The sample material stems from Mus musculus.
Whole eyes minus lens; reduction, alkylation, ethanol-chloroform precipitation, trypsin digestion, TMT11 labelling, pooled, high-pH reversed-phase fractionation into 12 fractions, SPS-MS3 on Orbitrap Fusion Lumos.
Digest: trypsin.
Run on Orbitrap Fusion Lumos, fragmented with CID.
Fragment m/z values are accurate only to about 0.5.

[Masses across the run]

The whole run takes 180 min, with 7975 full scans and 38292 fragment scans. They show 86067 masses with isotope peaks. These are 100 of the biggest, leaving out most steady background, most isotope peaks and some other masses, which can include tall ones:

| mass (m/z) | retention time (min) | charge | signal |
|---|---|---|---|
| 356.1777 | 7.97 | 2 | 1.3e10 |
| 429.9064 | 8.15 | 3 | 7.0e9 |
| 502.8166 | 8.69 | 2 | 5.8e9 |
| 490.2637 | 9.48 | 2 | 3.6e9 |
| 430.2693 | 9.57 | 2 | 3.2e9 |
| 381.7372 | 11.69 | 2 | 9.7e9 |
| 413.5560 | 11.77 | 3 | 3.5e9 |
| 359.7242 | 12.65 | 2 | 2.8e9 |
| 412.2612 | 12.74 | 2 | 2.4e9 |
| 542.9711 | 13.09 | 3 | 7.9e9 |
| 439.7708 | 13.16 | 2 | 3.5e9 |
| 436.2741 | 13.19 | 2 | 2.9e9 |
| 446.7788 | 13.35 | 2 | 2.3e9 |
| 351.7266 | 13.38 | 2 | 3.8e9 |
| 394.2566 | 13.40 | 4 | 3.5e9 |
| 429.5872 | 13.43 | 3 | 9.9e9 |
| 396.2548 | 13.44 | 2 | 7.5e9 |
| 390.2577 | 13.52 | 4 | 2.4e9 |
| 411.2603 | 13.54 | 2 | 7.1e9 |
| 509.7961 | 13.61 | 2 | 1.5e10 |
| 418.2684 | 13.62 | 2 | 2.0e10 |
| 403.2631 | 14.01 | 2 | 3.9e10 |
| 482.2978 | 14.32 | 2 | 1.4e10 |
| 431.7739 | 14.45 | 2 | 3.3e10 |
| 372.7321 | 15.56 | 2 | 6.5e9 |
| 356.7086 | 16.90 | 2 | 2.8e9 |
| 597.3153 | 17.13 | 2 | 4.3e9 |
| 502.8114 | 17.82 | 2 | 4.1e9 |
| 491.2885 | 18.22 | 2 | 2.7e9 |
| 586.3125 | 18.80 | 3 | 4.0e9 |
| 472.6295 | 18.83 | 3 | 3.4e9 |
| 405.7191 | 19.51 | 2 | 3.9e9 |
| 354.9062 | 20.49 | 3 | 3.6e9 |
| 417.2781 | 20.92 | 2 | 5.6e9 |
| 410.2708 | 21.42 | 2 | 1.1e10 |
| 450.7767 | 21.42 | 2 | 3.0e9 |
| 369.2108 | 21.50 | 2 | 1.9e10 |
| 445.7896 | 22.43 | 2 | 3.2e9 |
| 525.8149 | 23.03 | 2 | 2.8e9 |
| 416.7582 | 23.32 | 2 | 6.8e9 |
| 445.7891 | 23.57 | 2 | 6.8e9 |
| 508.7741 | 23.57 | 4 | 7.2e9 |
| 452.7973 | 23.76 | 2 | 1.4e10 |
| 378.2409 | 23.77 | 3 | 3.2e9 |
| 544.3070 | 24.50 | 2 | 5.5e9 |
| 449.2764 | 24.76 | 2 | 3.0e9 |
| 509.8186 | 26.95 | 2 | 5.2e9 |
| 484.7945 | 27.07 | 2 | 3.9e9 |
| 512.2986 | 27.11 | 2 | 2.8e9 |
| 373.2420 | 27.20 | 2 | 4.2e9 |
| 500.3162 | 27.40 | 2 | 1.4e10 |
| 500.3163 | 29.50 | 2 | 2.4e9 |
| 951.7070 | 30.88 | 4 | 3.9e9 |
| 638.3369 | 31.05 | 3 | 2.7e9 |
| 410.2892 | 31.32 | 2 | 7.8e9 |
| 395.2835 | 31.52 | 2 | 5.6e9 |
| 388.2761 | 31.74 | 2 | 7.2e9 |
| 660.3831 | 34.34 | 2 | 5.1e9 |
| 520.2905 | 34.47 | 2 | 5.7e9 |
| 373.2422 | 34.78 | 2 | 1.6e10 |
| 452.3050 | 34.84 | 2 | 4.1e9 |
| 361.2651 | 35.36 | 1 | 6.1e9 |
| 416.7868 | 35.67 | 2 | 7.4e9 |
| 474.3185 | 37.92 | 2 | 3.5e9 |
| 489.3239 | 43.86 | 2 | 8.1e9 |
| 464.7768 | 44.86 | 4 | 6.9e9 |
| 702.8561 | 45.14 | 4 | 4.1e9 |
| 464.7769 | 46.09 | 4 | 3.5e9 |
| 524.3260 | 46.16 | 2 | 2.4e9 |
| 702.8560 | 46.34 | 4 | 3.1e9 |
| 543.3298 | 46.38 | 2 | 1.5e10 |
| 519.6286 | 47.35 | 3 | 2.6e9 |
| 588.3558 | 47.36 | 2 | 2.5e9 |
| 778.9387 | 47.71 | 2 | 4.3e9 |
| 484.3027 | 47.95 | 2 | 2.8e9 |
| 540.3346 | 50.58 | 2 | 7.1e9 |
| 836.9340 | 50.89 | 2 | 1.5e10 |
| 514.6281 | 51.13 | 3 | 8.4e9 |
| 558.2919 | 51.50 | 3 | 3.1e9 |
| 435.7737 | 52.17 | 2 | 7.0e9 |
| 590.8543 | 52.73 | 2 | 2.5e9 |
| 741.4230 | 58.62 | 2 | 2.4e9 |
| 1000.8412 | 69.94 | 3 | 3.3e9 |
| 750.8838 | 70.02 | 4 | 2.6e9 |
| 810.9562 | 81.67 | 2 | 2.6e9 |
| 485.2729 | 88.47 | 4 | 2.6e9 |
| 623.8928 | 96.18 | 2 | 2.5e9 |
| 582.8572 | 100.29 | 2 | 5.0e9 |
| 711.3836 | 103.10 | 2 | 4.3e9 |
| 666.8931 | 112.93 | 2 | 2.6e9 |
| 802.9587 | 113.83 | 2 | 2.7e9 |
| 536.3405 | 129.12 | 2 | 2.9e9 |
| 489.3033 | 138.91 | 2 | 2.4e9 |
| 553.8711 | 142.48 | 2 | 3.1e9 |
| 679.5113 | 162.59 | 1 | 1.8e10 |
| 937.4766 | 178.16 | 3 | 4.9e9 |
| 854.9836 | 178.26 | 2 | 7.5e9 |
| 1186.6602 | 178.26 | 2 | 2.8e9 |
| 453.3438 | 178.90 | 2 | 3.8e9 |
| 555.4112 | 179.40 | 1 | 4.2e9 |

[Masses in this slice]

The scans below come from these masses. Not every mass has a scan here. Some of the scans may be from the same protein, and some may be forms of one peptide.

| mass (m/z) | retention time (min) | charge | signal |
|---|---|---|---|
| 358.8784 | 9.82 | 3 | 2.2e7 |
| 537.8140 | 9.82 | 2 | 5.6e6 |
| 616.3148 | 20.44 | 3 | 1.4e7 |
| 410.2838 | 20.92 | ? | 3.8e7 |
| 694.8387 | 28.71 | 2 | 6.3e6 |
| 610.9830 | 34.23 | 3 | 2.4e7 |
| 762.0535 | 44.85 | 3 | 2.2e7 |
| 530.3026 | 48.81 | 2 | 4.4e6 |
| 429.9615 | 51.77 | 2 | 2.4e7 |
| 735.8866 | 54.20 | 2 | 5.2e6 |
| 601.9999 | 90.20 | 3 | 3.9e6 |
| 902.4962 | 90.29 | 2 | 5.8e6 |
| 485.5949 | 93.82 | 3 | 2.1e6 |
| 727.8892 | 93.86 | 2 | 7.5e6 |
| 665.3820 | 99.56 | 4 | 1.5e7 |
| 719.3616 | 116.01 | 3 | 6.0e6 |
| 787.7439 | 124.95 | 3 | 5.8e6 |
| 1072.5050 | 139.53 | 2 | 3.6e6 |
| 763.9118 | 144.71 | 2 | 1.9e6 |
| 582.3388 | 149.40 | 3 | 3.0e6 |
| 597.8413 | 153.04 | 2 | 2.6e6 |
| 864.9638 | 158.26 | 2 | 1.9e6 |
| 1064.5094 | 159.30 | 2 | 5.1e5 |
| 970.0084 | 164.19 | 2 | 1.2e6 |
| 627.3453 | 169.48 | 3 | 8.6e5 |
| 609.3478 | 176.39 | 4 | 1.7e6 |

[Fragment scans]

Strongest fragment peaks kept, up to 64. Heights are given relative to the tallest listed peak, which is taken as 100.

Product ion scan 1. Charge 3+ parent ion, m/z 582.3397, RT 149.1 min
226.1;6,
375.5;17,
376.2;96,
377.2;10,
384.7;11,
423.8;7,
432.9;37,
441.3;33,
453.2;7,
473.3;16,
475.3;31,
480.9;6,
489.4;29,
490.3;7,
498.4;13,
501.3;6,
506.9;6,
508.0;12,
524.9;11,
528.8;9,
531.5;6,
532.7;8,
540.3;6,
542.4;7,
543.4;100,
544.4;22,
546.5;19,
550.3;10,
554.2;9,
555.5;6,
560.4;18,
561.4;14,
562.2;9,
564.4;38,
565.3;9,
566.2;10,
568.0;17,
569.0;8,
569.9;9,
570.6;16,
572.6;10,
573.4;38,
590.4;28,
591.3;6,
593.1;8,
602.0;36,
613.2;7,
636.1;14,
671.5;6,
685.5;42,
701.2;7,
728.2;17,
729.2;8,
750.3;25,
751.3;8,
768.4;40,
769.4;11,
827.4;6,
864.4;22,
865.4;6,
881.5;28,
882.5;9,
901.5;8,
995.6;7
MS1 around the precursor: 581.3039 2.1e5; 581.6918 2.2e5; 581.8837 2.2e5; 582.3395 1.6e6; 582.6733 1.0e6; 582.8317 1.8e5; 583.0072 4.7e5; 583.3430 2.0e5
Peak labels:
376.2  y1
377.2  y1 iso1
384.7  b5^2
423.8  y5-18^2
432.9  y5^2
441.3  b6^2
475.3  y2
489.4  y6^2 or b7-18^2
498.4  b7^2
543.4  b3
544.4  b3 iso1
590.4  y3
591.3  y3 iso1
602.0  y8^2
636.1  b9^2
685.5  b10^2
750.3  y4
751.3  y4 iso1
768.4  b5
769.4  b5 iso1
864.4  y5
865.4  y5 iso1
881.5  b6
882.5  b6 iso1
995.6  b7
Top candidate: [TMT6plex]-LTVPQINC[Carbamidomethyl]DVK[TMT6plex], 0.99

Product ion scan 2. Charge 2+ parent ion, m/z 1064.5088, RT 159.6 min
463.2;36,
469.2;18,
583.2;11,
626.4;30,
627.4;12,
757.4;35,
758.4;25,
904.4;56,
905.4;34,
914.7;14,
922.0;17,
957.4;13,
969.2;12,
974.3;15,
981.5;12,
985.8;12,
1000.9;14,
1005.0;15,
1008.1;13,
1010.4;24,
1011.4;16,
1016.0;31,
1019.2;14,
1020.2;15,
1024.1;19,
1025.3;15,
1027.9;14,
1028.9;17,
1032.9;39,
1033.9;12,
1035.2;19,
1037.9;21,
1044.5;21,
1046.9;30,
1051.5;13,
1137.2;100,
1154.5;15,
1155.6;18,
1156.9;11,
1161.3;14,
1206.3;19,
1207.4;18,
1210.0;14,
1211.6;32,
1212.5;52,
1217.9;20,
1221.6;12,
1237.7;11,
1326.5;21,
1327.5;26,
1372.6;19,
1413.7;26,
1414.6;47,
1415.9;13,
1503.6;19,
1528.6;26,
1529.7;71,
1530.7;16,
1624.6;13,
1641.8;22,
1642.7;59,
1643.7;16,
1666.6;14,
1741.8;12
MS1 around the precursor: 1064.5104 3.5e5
Peak labels:
463.2  y2
469.2  b5-18
626.4  y3
627.4  y3 iso1
757.4  y4
904.4  y5
905.4  y5 iso1
957.4  b10-17
1044.5  b11-17
1154.5  y7
1211.6  y8
1326.5  y9
1413.7  y10
1528.6  y11
1641.8  y12
Top candidate: NTATVLDSDGSYFMYSK[TMT6plex], 0.99

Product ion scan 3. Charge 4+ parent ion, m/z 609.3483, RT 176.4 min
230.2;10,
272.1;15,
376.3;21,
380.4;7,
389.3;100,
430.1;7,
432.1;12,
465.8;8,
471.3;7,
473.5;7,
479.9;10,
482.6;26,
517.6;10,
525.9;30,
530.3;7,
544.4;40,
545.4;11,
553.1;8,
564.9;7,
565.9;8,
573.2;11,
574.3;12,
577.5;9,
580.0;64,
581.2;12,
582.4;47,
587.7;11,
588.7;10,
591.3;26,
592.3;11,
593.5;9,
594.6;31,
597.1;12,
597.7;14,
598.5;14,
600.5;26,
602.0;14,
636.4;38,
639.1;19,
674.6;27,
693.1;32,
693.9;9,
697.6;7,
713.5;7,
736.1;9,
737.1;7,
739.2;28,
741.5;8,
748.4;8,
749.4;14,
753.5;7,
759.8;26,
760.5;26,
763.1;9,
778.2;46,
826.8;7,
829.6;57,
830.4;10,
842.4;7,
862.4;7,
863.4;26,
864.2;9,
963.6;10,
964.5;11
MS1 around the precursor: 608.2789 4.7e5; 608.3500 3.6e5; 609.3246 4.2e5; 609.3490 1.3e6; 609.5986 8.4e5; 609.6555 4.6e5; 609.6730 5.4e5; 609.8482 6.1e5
Peak labels:
376.3  y1
389.3  y5^2
430.1  b6^2
479.9  b7^2
482.6  y7^2
525.9  y8^2 or y13^3
544.4  b8^2
580.0  b9^2
582.4  y9^2
600.5  b3
636.4  b10^2
639.1  y10^2
674.6  y11^2
693.1  b11^2
697.6  y18^3
739.2  y12^2
763.1  b13-18^2
829.6  b14^2
842.4  b6-17
963.6  y7
Top candidate: [TMT6plex]-DRVTSAVEALLSADSASRK[TMT6plex], 0.99

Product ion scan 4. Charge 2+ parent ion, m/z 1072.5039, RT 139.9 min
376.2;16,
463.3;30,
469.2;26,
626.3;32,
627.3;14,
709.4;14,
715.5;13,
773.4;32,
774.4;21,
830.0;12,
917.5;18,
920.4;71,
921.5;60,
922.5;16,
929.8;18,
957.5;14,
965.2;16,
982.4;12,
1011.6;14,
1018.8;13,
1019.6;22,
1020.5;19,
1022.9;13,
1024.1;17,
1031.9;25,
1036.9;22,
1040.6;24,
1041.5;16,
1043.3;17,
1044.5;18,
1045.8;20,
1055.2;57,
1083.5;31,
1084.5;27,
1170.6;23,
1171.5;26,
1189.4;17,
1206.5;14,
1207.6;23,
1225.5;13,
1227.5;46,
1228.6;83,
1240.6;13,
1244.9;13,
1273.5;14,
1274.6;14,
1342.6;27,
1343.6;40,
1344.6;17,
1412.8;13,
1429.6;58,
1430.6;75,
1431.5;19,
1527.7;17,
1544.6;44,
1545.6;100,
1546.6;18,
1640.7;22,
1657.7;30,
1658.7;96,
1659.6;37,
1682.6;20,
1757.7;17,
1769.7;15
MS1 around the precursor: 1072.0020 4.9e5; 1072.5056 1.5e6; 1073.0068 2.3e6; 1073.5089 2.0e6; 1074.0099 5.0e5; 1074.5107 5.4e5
Against scan 2, this peptide measures about 15.99 Da heavier. The peaks in common include scan 2's y2 and y3. Shifted by that mass: scan 2's y4 to 773.4, y5 to 920.4, y7 to 1170.6, y8 to 1227.5, y9 to 1342.6.
Peak labels:
376.2  y1
463.3  y2
469.2  b5-18
626.3  y3
627.3  y3 iso1
715.5  y10^2 or b7
773.4  y4
774.4  y4 iso1
917.5  b9
920.4  y5
965.2  y15^2
1043.3  b11-18
1083.5  y6
1170.6  y7
1206.5  b12-18
1207.6  b12-17
1227.5  y8
1342.6  y9
1429.6  y10
1527.7  y11-17
1544.6  y11
1640.7  y12-17
1657.7  y12
Top candidate: NTATVLDSDGSYFM[Oxidation]YSK[TMT6plex], 0.99

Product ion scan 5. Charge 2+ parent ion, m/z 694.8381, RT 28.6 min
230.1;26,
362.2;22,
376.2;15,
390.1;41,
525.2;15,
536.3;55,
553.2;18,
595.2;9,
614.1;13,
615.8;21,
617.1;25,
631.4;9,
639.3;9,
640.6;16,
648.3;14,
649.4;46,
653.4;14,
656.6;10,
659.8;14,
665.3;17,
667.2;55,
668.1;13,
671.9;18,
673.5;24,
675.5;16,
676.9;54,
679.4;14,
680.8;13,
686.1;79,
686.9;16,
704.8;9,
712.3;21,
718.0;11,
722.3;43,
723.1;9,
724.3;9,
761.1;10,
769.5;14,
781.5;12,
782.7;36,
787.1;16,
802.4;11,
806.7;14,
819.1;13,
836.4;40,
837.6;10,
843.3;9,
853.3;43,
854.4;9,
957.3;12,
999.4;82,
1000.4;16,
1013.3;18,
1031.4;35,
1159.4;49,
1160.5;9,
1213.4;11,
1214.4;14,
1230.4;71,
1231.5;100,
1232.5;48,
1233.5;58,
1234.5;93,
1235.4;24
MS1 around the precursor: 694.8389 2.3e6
Peak labels:
362.2  a1
376.2  y1
390.1  b1
525.2  a2
536.3  y2
553.2  b2
639.3  a3
648.3  y3-17
665.3  y3
667.2  b3
668.1  b3 iso1
686.1  parent-18^2
722.3  y4
836.4  y5
853.3  b5
854.4  b5 iso1
999.4  y6
1000.4  y6 iso1
1013.3  b6
Top candidate: [TMT6plex]-C[Carbamidomethyl]YNGEC[Carbamidomethyl]K[TMT6plex], 0.99

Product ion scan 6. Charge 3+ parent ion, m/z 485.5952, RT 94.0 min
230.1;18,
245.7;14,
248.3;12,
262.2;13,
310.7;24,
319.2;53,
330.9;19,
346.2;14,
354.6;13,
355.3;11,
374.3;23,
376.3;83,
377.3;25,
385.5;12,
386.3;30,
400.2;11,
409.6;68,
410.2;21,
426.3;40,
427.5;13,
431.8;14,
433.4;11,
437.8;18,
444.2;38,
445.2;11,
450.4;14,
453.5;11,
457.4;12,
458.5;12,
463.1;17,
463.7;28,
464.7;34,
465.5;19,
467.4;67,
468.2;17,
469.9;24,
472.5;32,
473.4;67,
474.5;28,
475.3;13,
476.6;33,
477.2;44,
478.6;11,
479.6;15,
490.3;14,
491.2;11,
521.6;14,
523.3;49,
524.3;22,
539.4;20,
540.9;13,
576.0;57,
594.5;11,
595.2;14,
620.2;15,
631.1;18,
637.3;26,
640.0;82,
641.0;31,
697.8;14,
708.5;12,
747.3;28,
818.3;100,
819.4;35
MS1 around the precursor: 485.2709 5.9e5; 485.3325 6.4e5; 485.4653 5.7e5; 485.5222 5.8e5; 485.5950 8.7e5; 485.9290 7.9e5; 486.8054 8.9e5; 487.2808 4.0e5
Peak labels:
319.2  y3^2
374.3  b4^2
376.3  y1
377.3  y1 iso1
409.6  b5^2
490.3  y2
637.3  y3
708.5  y4
747.3  b4
818.3  b5
819.4  b5 iso1
Top candidate: [TMT6plex]-QEMEAFNK[TMT6plex], 0.95

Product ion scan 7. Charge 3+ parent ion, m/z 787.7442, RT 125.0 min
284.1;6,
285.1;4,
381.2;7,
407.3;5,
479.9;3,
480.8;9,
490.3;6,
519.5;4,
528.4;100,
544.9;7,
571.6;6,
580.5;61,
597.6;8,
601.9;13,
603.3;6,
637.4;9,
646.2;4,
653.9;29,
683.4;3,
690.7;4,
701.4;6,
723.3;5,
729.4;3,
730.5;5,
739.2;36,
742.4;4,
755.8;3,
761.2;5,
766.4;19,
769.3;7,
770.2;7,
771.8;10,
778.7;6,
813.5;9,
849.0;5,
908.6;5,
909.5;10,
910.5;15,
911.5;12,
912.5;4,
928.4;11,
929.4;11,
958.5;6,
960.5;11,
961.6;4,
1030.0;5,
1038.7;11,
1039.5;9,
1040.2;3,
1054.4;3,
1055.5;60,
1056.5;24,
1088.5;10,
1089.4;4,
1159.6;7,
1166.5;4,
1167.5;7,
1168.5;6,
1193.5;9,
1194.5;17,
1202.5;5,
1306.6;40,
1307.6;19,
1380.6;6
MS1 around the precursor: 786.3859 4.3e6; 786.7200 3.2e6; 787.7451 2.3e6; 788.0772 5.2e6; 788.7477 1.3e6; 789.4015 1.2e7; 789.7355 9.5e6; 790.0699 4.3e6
Peak labels:
479.9  y6^2
480.8  b7^2
490.3  y2
528.4  y7^2
544.9  b8^2
580.5  b9^2
601.9  y8^2
603.3  y3
637.4  y9^2
653.9  b10^2
701.4  y10^2
742.4  b5
813.5  b6
958.5  y6
960.5  b7
961.6  b7 iso1
1055.5  y7
1056.5  y7 iso1
1088.5  b8
1089.4  b8 iso1
1159.6  b9
1202.5  y8
1306.6  b10
1307.6  b10 iso1
Top candidate: [TMT6plex]-APTNEAFQAM[Oxidation]PPEELNK[TMT6plex], 0.99

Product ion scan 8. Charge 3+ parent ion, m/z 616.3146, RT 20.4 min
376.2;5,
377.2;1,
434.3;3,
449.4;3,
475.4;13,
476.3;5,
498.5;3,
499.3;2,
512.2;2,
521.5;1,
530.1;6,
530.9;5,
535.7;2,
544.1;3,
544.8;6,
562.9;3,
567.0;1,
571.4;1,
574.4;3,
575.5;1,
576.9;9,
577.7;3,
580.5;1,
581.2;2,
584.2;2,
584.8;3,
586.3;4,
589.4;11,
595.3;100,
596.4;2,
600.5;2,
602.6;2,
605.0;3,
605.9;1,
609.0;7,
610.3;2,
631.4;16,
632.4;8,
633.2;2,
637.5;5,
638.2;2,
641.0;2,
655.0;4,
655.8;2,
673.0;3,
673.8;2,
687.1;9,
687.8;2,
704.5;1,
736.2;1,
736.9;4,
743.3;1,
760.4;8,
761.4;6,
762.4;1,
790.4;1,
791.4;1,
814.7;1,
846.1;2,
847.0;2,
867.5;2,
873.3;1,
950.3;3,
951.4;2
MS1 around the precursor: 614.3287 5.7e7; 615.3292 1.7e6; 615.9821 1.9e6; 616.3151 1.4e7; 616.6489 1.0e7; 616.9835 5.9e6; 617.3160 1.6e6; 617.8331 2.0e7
Peak labels:
376.2  y1
377.2  y1 iso1
449.4  y6^2
475.4  y2
476.3  y2 iso1
512.2  b3-17
574.4  y3
575.5  y3 iso1
586.3  y8^2
631.4  y4
632.4  y4 iso1
687.1  b10^2
760.4  y5
950.3  b6
951.4  b6 iso1
Top candidate: [TMT6plex]-NGQM[Oxidation]NC[Carbamidomethyl]HEGVVK[TMT6plex], 0.99

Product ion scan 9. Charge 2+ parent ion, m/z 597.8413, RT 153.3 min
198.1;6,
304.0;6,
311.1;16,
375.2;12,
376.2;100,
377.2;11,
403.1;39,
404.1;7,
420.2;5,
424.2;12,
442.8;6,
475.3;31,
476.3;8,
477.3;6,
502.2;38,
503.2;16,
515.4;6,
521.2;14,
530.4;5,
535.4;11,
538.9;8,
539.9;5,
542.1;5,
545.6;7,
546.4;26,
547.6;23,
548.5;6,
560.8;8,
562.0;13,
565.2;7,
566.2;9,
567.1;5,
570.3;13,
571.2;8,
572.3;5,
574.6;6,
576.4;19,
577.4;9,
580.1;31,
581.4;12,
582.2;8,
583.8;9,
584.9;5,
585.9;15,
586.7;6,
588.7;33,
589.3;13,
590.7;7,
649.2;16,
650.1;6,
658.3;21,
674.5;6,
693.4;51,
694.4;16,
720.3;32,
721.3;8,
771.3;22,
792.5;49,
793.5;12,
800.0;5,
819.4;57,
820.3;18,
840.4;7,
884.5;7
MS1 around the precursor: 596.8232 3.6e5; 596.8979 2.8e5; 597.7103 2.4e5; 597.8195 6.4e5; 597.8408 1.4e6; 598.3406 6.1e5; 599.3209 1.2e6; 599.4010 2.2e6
Peak labels:
304.0  b2
375.2  a3
376.2  y1
377.2  y1 iso1
403.1  b3
404.1  b3 iso1
475.3  y2
476.3  y2 iso1
502.2  b4
503.2  b4 iso1
546.4  y3
588.7  parent-18^2
649.2  b5
650.1  b5 iso1
693.4  y4
694.4  y4 iso1
720.3  b6
721.3  b6 iso1
792.5  y5
793.5  y5 iso1
819.4  b7
820.3  b7 iso1
Top candidate: [Acetyl]-M[Oxidation]NVVFAVK[TMT6plex], 0.99

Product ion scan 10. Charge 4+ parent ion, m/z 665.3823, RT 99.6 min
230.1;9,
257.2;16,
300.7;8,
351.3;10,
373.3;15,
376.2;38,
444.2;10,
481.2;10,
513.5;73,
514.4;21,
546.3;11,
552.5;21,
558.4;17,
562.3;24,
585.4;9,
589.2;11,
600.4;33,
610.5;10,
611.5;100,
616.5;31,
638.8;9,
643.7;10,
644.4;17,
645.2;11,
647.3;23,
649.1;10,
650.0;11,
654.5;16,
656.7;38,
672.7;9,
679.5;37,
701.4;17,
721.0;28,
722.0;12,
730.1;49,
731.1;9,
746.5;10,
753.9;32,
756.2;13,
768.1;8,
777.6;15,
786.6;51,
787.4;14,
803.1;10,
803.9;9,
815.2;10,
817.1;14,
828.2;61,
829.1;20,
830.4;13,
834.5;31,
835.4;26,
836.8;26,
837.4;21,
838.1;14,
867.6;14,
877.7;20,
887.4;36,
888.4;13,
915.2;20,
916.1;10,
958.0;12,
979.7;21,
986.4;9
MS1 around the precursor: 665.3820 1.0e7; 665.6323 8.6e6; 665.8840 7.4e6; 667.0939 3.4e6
Peak labels:
373.3  b3^2
376.2  y1
513.5  y2
514.4  y2 iso1
562.3  b7^2
600.4  y3
679.5  b9^2
701.4  y4
730.1  b10^2
786.6  b11^2
817.1  y13^2
828.2  b12-18^2
830.4  y5
887.4  y6
888.4  y6 iso1
915.2  b14^2
979.7  b15^2
986.4  y7
Top candidate: [TMT6plex]-GTK[TMT6plex]PPSPYATITVGETSHK[TMT6plex], 0.99

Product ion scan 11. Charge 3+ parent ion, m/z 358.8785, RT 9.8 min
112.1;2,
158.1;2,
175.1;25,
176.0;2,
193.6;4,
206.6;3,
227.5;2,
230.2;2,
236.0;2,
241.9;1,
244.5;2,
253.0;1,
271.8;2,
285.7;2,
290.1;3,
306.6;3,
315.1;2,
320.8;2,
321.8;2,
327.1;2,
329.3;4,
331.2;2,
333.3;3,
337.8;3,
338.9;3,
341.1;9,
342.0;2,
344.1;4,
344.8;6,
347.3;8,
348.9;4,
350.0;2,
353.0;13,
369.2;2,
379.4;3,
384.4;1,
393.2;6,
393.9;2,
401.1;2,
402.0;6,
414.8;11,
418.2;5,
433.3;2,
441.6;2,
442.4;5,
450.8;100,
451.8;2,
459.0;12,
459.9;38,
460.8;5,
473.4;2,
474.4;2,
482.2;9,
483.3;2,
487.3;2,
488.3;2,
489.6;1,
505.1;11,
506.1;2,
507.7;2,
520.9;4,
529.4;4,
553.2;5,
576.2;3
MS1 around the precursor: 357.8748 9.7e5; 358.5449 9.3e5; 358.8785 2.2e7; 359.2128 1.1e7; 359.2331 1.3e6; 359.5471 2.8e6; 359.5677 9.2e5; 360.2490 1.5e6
Peak labels:
158.1  y1-17
175.1  y1
290.1  y2
353.0  parent-18^3
393.2  b5^2
401.1  y3-17
418.2  y3
450.8  b6^2
482.2  b2-17
483.3  b2-17 iso1
505.1  y4
506.1  y4 iso1
576.2  y5
Top candidate: [TMT6plex]-RLASQDR, 0.99

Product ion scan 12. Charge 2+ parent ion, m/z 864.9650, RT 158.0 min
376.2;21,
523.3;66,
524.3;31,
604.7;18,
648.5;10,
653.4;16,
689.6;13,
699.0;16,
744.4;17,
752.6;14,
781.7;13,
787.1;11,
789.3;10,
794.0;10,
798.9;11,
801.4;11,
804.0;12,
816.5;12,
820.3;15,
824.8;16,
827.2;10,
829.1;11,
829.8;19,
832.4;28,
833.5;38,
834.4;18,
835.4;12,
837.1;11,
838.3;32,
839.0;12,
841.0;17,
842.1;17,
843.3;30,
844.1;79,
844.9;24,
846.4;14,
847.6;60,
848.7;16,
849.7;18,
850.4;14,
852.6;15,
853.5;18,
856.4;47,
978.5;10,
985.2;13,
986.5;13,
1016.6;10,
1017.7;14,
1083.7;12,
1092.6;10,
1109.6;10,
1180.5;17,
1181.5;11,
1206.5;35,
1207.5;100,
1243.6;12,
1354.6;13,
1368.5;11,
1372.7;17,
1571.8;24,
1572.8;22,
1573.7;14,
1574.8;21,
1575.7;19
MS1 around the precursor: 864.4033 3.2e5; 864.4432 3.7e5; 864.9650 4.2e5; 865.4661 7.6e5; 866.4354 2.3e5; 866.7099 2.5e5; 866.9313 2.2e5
Peak labels:
376.2  y1
523.3  y2
524.3  y2 iso1
744.4  b4
978.5  b6
1206.5  b8
1354.6  y9-17
Top candidate: [TMT6plex]-QEQESFLDFK[TMT6plex], 0.90

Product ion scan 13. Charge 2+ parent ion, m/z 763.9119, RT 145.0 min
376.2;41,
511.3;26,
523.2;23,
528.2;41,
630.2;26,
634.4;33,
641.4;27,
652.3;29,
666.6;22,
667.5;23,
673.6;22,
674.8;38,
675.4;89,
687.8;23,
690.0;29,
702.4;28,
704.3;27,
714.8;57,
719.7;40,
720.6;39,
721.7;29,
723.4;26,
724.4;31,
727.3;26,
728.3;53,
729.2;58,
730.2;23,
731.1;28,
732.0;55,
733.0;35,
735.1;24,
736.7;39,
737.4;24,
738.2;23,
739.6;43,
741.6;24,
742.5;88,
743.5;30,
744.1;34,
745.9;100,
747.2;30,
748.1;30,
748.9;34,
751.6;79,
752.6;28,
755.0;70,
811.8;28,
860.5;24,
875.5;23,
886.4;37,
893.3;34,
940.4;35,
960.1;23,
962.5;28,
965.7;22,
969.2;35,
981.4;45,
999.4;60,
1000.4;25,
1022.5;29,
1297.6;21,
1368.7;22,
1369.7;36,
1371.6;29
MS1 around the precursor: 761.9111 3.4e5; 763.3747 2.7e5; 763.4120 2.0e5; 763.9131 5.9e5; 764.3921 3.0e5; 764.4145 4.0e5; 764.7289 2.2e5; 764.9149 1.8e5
Peak labels:
511.3  y4-17
528.2  y4
641.4  y5
652.3  b4
728.3  y6
755.0  parent-18^2
875.5  y7
886.4  b6
962.5  y8
999.4  b7
1000.4  b7 iso1
Top candidate: [TMT6plex]-STFSFSLPQQR, 0.99

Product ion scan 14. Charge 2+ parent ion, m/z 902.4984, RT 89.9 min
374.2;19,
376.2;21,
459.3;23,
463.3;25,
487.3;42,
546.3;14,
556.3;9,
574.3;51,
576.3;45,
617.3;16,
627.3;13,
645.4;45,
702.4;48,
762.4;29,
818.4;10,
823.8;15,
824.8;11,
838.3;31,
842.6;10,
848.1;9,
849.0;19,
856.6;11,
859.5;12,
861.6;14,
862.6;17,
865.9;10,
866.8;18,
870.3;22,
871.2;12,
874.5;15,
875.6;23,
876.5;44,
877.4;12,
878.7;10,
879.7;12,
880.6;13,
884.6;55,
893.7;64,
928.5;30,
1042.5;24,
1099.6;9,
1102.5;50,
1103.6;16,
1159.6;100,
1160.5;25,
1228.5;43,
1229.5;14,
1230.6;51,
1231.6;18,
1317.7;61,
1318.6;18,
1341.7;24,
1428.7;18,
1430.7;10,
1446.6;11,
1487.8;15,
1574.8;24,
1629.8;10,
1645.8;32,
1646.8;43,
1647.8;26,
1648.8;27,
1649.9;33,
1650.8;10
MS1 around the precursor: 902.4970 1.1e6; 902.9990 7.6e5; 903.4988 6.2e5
Peak labels:
374.2  b2
376.2  y1
459.3  a3
463.3  y2
487.3  b3
546.3  a4
556.3  b4-18
574.3  b4
576.3  y3
617.3  a5
627.3  b5-18
645.4  b5
702.4  b6
762.4  y5
859.5  y6-17
876.5  y6
877.4  y6 iso1
893.7  parent-18^2
928.5  b8
1042.5  b9
1099.6  b10
1102.5  y8
1103.6  y8 iso1
1159.6  y9
1160.5  y9 iso1
1228.5  b11
1229.5  b11 iso1
1230.6  y10
1231.6  y10 iso1
1317.7  y11
1318.6  y11 iso1
1341.7  b12
1428.7  b13
1430.7  y12
1487.8  y13
Top candidate: [TMT6plex]-SGLSAGPENGELSK[TMT6plex], 0.99

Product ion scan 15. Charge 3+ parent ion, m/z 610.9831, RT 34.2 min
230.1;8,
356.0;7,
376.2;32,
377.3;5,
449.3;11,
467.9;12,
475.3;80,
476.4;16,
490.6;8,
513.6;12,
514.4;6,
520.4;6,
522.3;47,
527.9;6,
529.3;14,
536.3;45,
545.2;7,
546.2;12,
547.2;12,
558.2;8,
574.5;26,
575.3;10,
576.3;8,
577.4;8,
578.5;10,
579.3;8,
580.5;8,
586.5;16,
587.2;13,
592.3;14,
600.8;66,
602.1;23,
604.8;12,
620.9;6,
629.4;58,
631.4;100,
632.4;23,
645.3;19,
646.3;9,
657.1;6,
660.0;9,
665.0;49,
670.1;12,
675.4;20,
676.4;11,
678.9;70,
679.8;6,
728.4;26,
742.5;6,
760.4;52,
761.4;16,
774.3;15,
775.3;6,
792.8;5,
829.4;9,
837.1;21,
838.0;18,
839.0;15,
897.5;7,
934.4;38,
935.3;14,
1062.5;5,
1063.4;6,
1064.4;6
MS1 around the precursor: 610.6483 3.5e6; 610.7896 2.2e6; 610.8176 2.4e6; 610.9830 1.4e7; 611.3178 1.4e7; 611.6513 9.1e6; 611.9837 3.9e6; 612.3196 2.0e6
Relative to scan 8, this peptide measures about 15.99 Da lighter. Recurring here: that scan's y1, y2, y3, y4, y5, y6^2 and y8^2. Shifted by that mass, divided by the ion's charge: that scan's b6 to 934.4, b10^2 to 678.9.
Peak labels:
376.2  y1
377.3  y1 iso1
449.3  y6^2
467.9  b6^2
475.3  y2
476.4  y2 iso1
520.4  y7-18^2
529.3  b3 or y7^2
536.3  b7^2
574.5  y3
575.3  y3 iso1
577.4  y8-18^2
586.5  y8^2
600.8  b8^2
629.4  b9^2
631.4  y4
632.4  y4 iso1
678.9  b10^2
728.4  b11^2
742.5  y5-18
760.4  y5
761.4  y5 iso1
774.3  b5
775.3  b5 iso1
897.5  y6
934.4  b6
935.3  b6 iso1
Top candidate: [TMT6plex]-NGQMNC[Carbamidomethyl]HEGVVK[TMT6plex], 0.99

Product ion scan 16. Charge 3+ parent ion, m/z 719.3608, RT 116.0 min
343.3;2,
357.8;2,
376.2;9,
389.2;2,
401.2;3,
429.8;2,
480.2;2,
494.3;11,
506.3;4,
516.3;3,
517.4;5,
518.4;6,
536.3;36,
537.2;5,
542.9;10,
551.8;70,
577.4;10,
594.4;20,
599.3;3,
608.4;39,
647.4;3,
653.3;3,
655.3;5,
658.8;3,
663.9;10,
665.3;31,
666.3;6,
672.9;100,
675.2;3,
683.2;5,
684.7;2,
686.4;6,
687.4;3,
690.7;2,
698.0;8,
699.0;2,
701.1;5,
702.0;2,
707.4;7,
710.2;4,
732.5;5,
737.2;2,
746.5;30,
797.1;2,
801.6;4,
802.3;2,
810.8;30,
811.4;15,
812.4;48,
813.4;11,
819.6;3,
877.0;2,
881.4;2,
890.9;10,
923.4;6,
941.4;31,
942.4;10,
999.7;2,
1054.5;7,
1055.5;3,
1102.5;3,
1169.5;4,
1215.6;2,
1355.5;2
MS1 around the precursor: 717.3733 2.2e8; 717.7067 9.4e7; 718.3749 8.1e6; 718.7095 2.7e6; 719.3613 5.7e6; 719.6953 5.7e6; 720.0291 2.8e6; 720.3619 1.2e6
Peak labels:
343.3  b1
376.2  y1
401.2  b5^2
429.8  b6^2
494.3  b7^2
506.3  b2
536.3  y2
537.2  y2 iso1
542.9  b8-18^2
551.8  b8^2
577.4  b3
608.4  b9^2
647.4  y3-18
663.9  b10-18^2
665.3  y3
666.3  y3 iso1
672.9  b10^2
686.4  a4
746.5  b11^2
810.8  b12^2
812.4  y4
813.4  y4 iso1
890.9  b13^2
923.4  y5-18
941.4  y5
942.4  y5 iso1
1054.5  y6
1055.5  y6 iso1
1102.5  b8
1169.5  y7
1215.6  b9
Top candidate: [TMT6plex]-IYAHSGEDIEFEC[Carbamidomethyl]K[TMT6plex], 0.99

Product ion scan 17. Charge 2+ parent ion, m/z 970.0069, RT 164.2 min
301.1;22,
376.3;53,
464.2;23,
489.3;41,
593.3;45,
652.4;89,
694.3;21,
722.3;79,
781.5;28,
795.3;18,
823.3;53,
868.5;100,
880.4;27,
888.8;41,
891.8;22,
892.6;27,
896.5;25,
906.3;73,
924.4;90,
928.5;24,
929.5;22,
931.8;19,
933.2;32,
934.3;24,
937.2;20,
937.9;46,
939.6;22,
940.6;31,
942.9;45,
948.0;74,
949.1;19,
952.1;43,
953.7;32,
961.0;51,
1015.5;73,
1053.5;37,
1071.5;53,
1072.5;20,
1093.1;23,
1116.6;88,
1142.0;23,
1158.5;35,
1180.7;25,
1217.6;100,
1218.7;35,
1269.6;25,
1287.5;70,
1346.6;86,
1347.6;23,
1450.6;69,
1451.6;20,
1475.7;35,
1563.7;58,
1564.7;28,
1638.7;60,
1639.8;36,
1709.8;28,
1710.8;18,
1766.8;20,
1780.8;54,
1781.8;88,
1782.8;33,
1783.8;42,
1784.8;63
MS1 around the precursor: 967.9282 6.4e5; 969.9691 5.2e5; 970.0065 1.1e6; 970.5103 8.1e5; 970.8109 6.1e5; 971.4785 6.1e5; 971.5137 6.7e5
Peak labels:
301.1  b1
376.3  y1
464.2  b2
489.3  y2
593.3  b3
652.4  y3
694.3  a4
722.3  b4
781.5  y4
795.3  a5
823.3  b5
868.5  y5
896.5  a6
924.4  b6
961.0  parent-18^2
1015.5  y6
1053.5  b7-18
1071.5  b7
1072.5  b7 iso1
1116.6  y7
1158.5  b8
1217.6  y8
1218.7  y8 iso1
1269.6  b9-18
1287.5  b9
1346.6  y9
1347.6  y9 iso1
1450.6  b10
1451.6  b10 iso1
1475.7  y10
1563.7  b11
1564.7  b11 iso1
1638.7  y11
1639.8  y11 iso1
Top candidate: [TMT6plex]-AYEETTFSEYLK[TMT6plex], 0.99

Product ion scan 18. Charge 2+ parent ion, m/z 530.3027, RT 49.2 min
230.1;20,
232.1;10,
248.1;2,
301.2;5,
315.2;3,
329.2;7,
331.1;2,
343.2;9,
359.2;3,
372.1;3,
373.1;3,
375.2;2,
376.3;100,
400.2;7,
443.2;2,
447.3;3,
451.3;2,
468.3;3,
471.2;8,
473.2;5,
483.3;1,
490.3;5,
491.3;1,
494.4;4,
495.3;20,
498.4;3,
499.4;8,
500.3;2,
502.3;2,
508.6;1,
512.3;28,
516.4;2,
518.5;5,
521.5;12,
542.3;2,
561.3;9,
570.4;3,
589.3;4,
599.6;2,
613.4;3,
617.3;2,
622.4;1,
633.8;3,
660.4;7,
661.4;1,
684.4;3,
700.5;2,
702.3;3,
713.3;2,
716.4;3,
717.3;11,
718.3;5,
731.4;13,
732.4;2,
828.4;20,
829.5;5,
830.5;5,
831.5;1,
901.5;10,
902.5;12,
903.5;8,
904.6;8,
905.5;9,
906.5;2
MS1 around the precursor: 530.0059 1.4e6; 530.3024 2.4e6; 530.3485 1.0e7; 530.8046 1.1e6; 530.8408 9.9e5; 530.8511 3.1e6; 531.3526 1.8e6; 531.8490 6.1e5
Peak labels:
232.1  y2
301.2  a1
400.2  b2
473.2  a3
521.5  parent-18^2
660.4  y6
661.4  y6 iso1
731.4  b5 or y7
828.4  b6
829.5  b6 iso1
Top candidate: [TMT6plex]-VATETPGR, 0.25; or [TMT6plex]-LQVATANN, 0.10; or something else, 0.65

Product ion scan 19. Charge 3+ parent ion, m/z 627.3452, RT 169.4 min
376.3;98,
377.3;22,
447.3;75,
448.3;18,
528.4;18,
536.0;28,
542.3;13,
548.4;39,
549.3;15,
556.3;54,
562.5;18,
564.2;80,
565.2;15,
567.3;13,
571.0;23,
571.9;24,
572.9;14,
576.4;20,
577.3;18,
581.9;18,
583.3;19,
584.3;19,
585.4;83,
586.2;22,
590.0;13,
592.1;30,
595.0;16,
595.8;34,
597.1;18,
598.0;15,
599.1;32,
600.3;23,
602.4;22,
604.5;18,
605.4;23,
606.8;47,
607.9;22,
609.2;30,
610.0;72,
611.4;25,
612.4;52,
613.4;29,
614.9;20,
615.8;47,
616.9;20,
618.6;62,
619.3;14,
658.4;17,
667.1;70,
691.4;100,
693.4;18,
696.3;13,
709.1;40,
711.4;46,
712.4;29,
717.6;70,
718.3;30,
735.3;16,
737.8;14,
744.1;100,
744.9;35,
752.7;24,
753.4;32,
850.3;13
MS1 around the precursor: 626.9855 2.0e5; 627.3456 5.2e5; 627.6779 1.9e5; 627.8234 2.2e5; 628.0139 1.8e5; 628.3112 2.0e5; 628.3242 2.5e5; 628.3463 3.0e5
Peak labels:
376.3  y1
377.3  y1 iso1
447.3  y2
448.3  y2 iso1
536.0  b7^2
548.4  y3
549.3  y3 iso1
585.4  b8^2
609.2  b3
667.1  b9^2
693.4  y4-18
711.4  y4
717.6  b10^2
753.4  b11^2
Top candidate: [TMT6plex]-SYETW[Trp->Kynurenin]IGVYTAK[TMT6plex], 0.70; or something else, 0.30

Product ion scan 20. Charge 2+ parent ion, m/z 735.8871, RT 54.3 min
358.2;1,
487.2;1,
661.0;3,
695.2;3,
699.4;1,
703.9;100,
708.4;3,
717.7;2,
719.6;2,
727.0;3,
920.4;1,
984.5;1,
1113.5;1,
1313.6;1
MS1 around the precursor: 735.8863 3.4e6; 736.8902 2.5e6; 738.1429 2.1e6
Peak labels:
487.2  b2
708.4  y4
727.0  parent-18^2
984.5  y6
1113.5  y7
Top candidate: [TMT6plex]-QEM[Oxidation]EAFNK[TMT6plex], 0.90

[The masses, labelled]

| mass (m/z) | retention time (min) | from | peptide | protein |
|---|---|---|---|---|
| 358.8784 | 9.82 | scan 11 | [TMT6plex]-RLASQDR | Vps13c |
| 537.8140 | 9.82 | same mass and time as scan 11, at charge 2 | [TMT6plex]-RLASQDR | Vps13c |
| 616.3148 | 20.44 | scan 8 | [TMT6plex]-NGQM[Oxidation]NC[Carbamidomethyl]HEGVVK[TMT6plex] | Rnase4 |
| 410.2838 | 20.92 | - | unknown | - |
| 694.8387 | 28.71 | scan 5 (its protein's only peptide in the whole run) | [TMT6plex]-C[Carbamidomethyl]YNGEC[Carbamidomethyl]K[TMT6plex] | Adam23 (rests on one peptide) |
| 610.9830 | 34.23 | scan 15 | [TMT6plex]-NGQMNC[Carbamidomethyl]HEGVVK[TMT6plex] | Rnase4 |
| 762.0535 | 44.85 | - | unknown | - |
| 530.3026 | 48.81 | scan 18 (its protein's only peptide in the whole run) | [TMT6plex]-VATETPGR (only a guess) | Cibar1, if the peptide is right (rests on one peptide) |
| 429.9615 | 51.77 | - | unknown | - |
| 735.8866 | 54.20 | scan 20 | [TMT6plex]-QEM[Oxidation]EAFNK[TMT6plex] | Sptbn2 |
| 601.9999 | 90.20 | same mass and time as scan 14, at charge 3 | [TMT6plex]-SGLSAGPENGELSK[TMT6plex] | Srpra |
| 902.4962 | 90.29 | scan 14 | [TMT6plex]-SGLSAGPENGELSK[TMT6plex] | Srpra |
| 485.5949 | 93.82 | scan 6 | [TMT6plex]-QEMEAFNK[TMT6plex] | Sptbn2 |
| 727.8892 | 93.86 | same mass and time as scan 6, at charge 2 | [TMT6plex]-QEMEAFNK[TMT6plex] | Sptbn2 |
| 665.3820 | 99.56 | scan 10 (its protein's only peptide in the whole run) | [TMT6plex]-GTK[TMT6plex]PPSPYATITVGETSHK[TMT6plex] | Esyt1 (rests on one peptide) |
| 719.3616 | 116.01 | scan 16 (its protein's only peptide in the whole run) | [TMT6plex]-IYAHSGEDIEFEC[Carbamidomethyl]K[TMT6plex] | Cfhr2 (rests on one peptide) |
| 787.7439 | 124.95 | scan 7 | [TMT6plex]-APTNEAFQAM[Oxidation]PPEELNK[TMT6plex] | Tgfbi |
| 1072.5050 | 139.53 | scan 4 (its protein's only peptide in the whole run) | NTATVLDSDGSYFM[Oxidation]YSK[TMT6plex] | Ig-like domain-containing protein (Q9D8L4) (rests on one peptide) |
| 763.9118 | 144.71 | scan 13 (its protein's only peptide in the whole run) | [TMT6plex]-STFSFSLPQQR | Prr33 (rests on one peptide) |
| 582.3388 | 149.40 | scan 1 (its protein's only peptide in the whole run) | [TMT6plex]-LTVPQINC[Carbamidomethyl]DVK[TMT6plex] | Vit (rests on one peptide) |
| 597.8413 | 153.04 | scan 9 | [Acetyl]-M[Oxidation]NVVFAVK[TMT6plex] | Vps45 |
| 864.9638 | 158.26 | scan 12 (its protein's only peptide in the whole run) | [TMT6plex]-QEQESFLDFK[TMT6plex] | Ccpg1 (rests on one peptide) |
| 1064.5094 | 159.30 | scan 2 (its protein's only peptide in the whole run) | NTATVLDSDGSYFMYSK[TMT6plex] | Ig-like domain-containing protein (Q9D8L4) (rests on one peptide) |
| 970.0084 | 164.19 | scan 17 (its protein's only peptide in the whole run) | [TMT6plex]-AYEETTFSEYLK[TMT6plex] | Chm (rests on one peptide) |
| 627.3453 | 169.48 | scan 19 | [TMT6plex]-SYETW[Trp->Kynurenin]IGVYTAK[TMT6plex] (uncertain) | Epdr1, if the peptide is right |
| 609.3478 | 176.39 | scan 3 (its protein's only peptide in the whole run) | [TMT6plex]-DRVTSAVEALLSADSASRK[TMT6plex] | Usp5 (rests on one peptide) |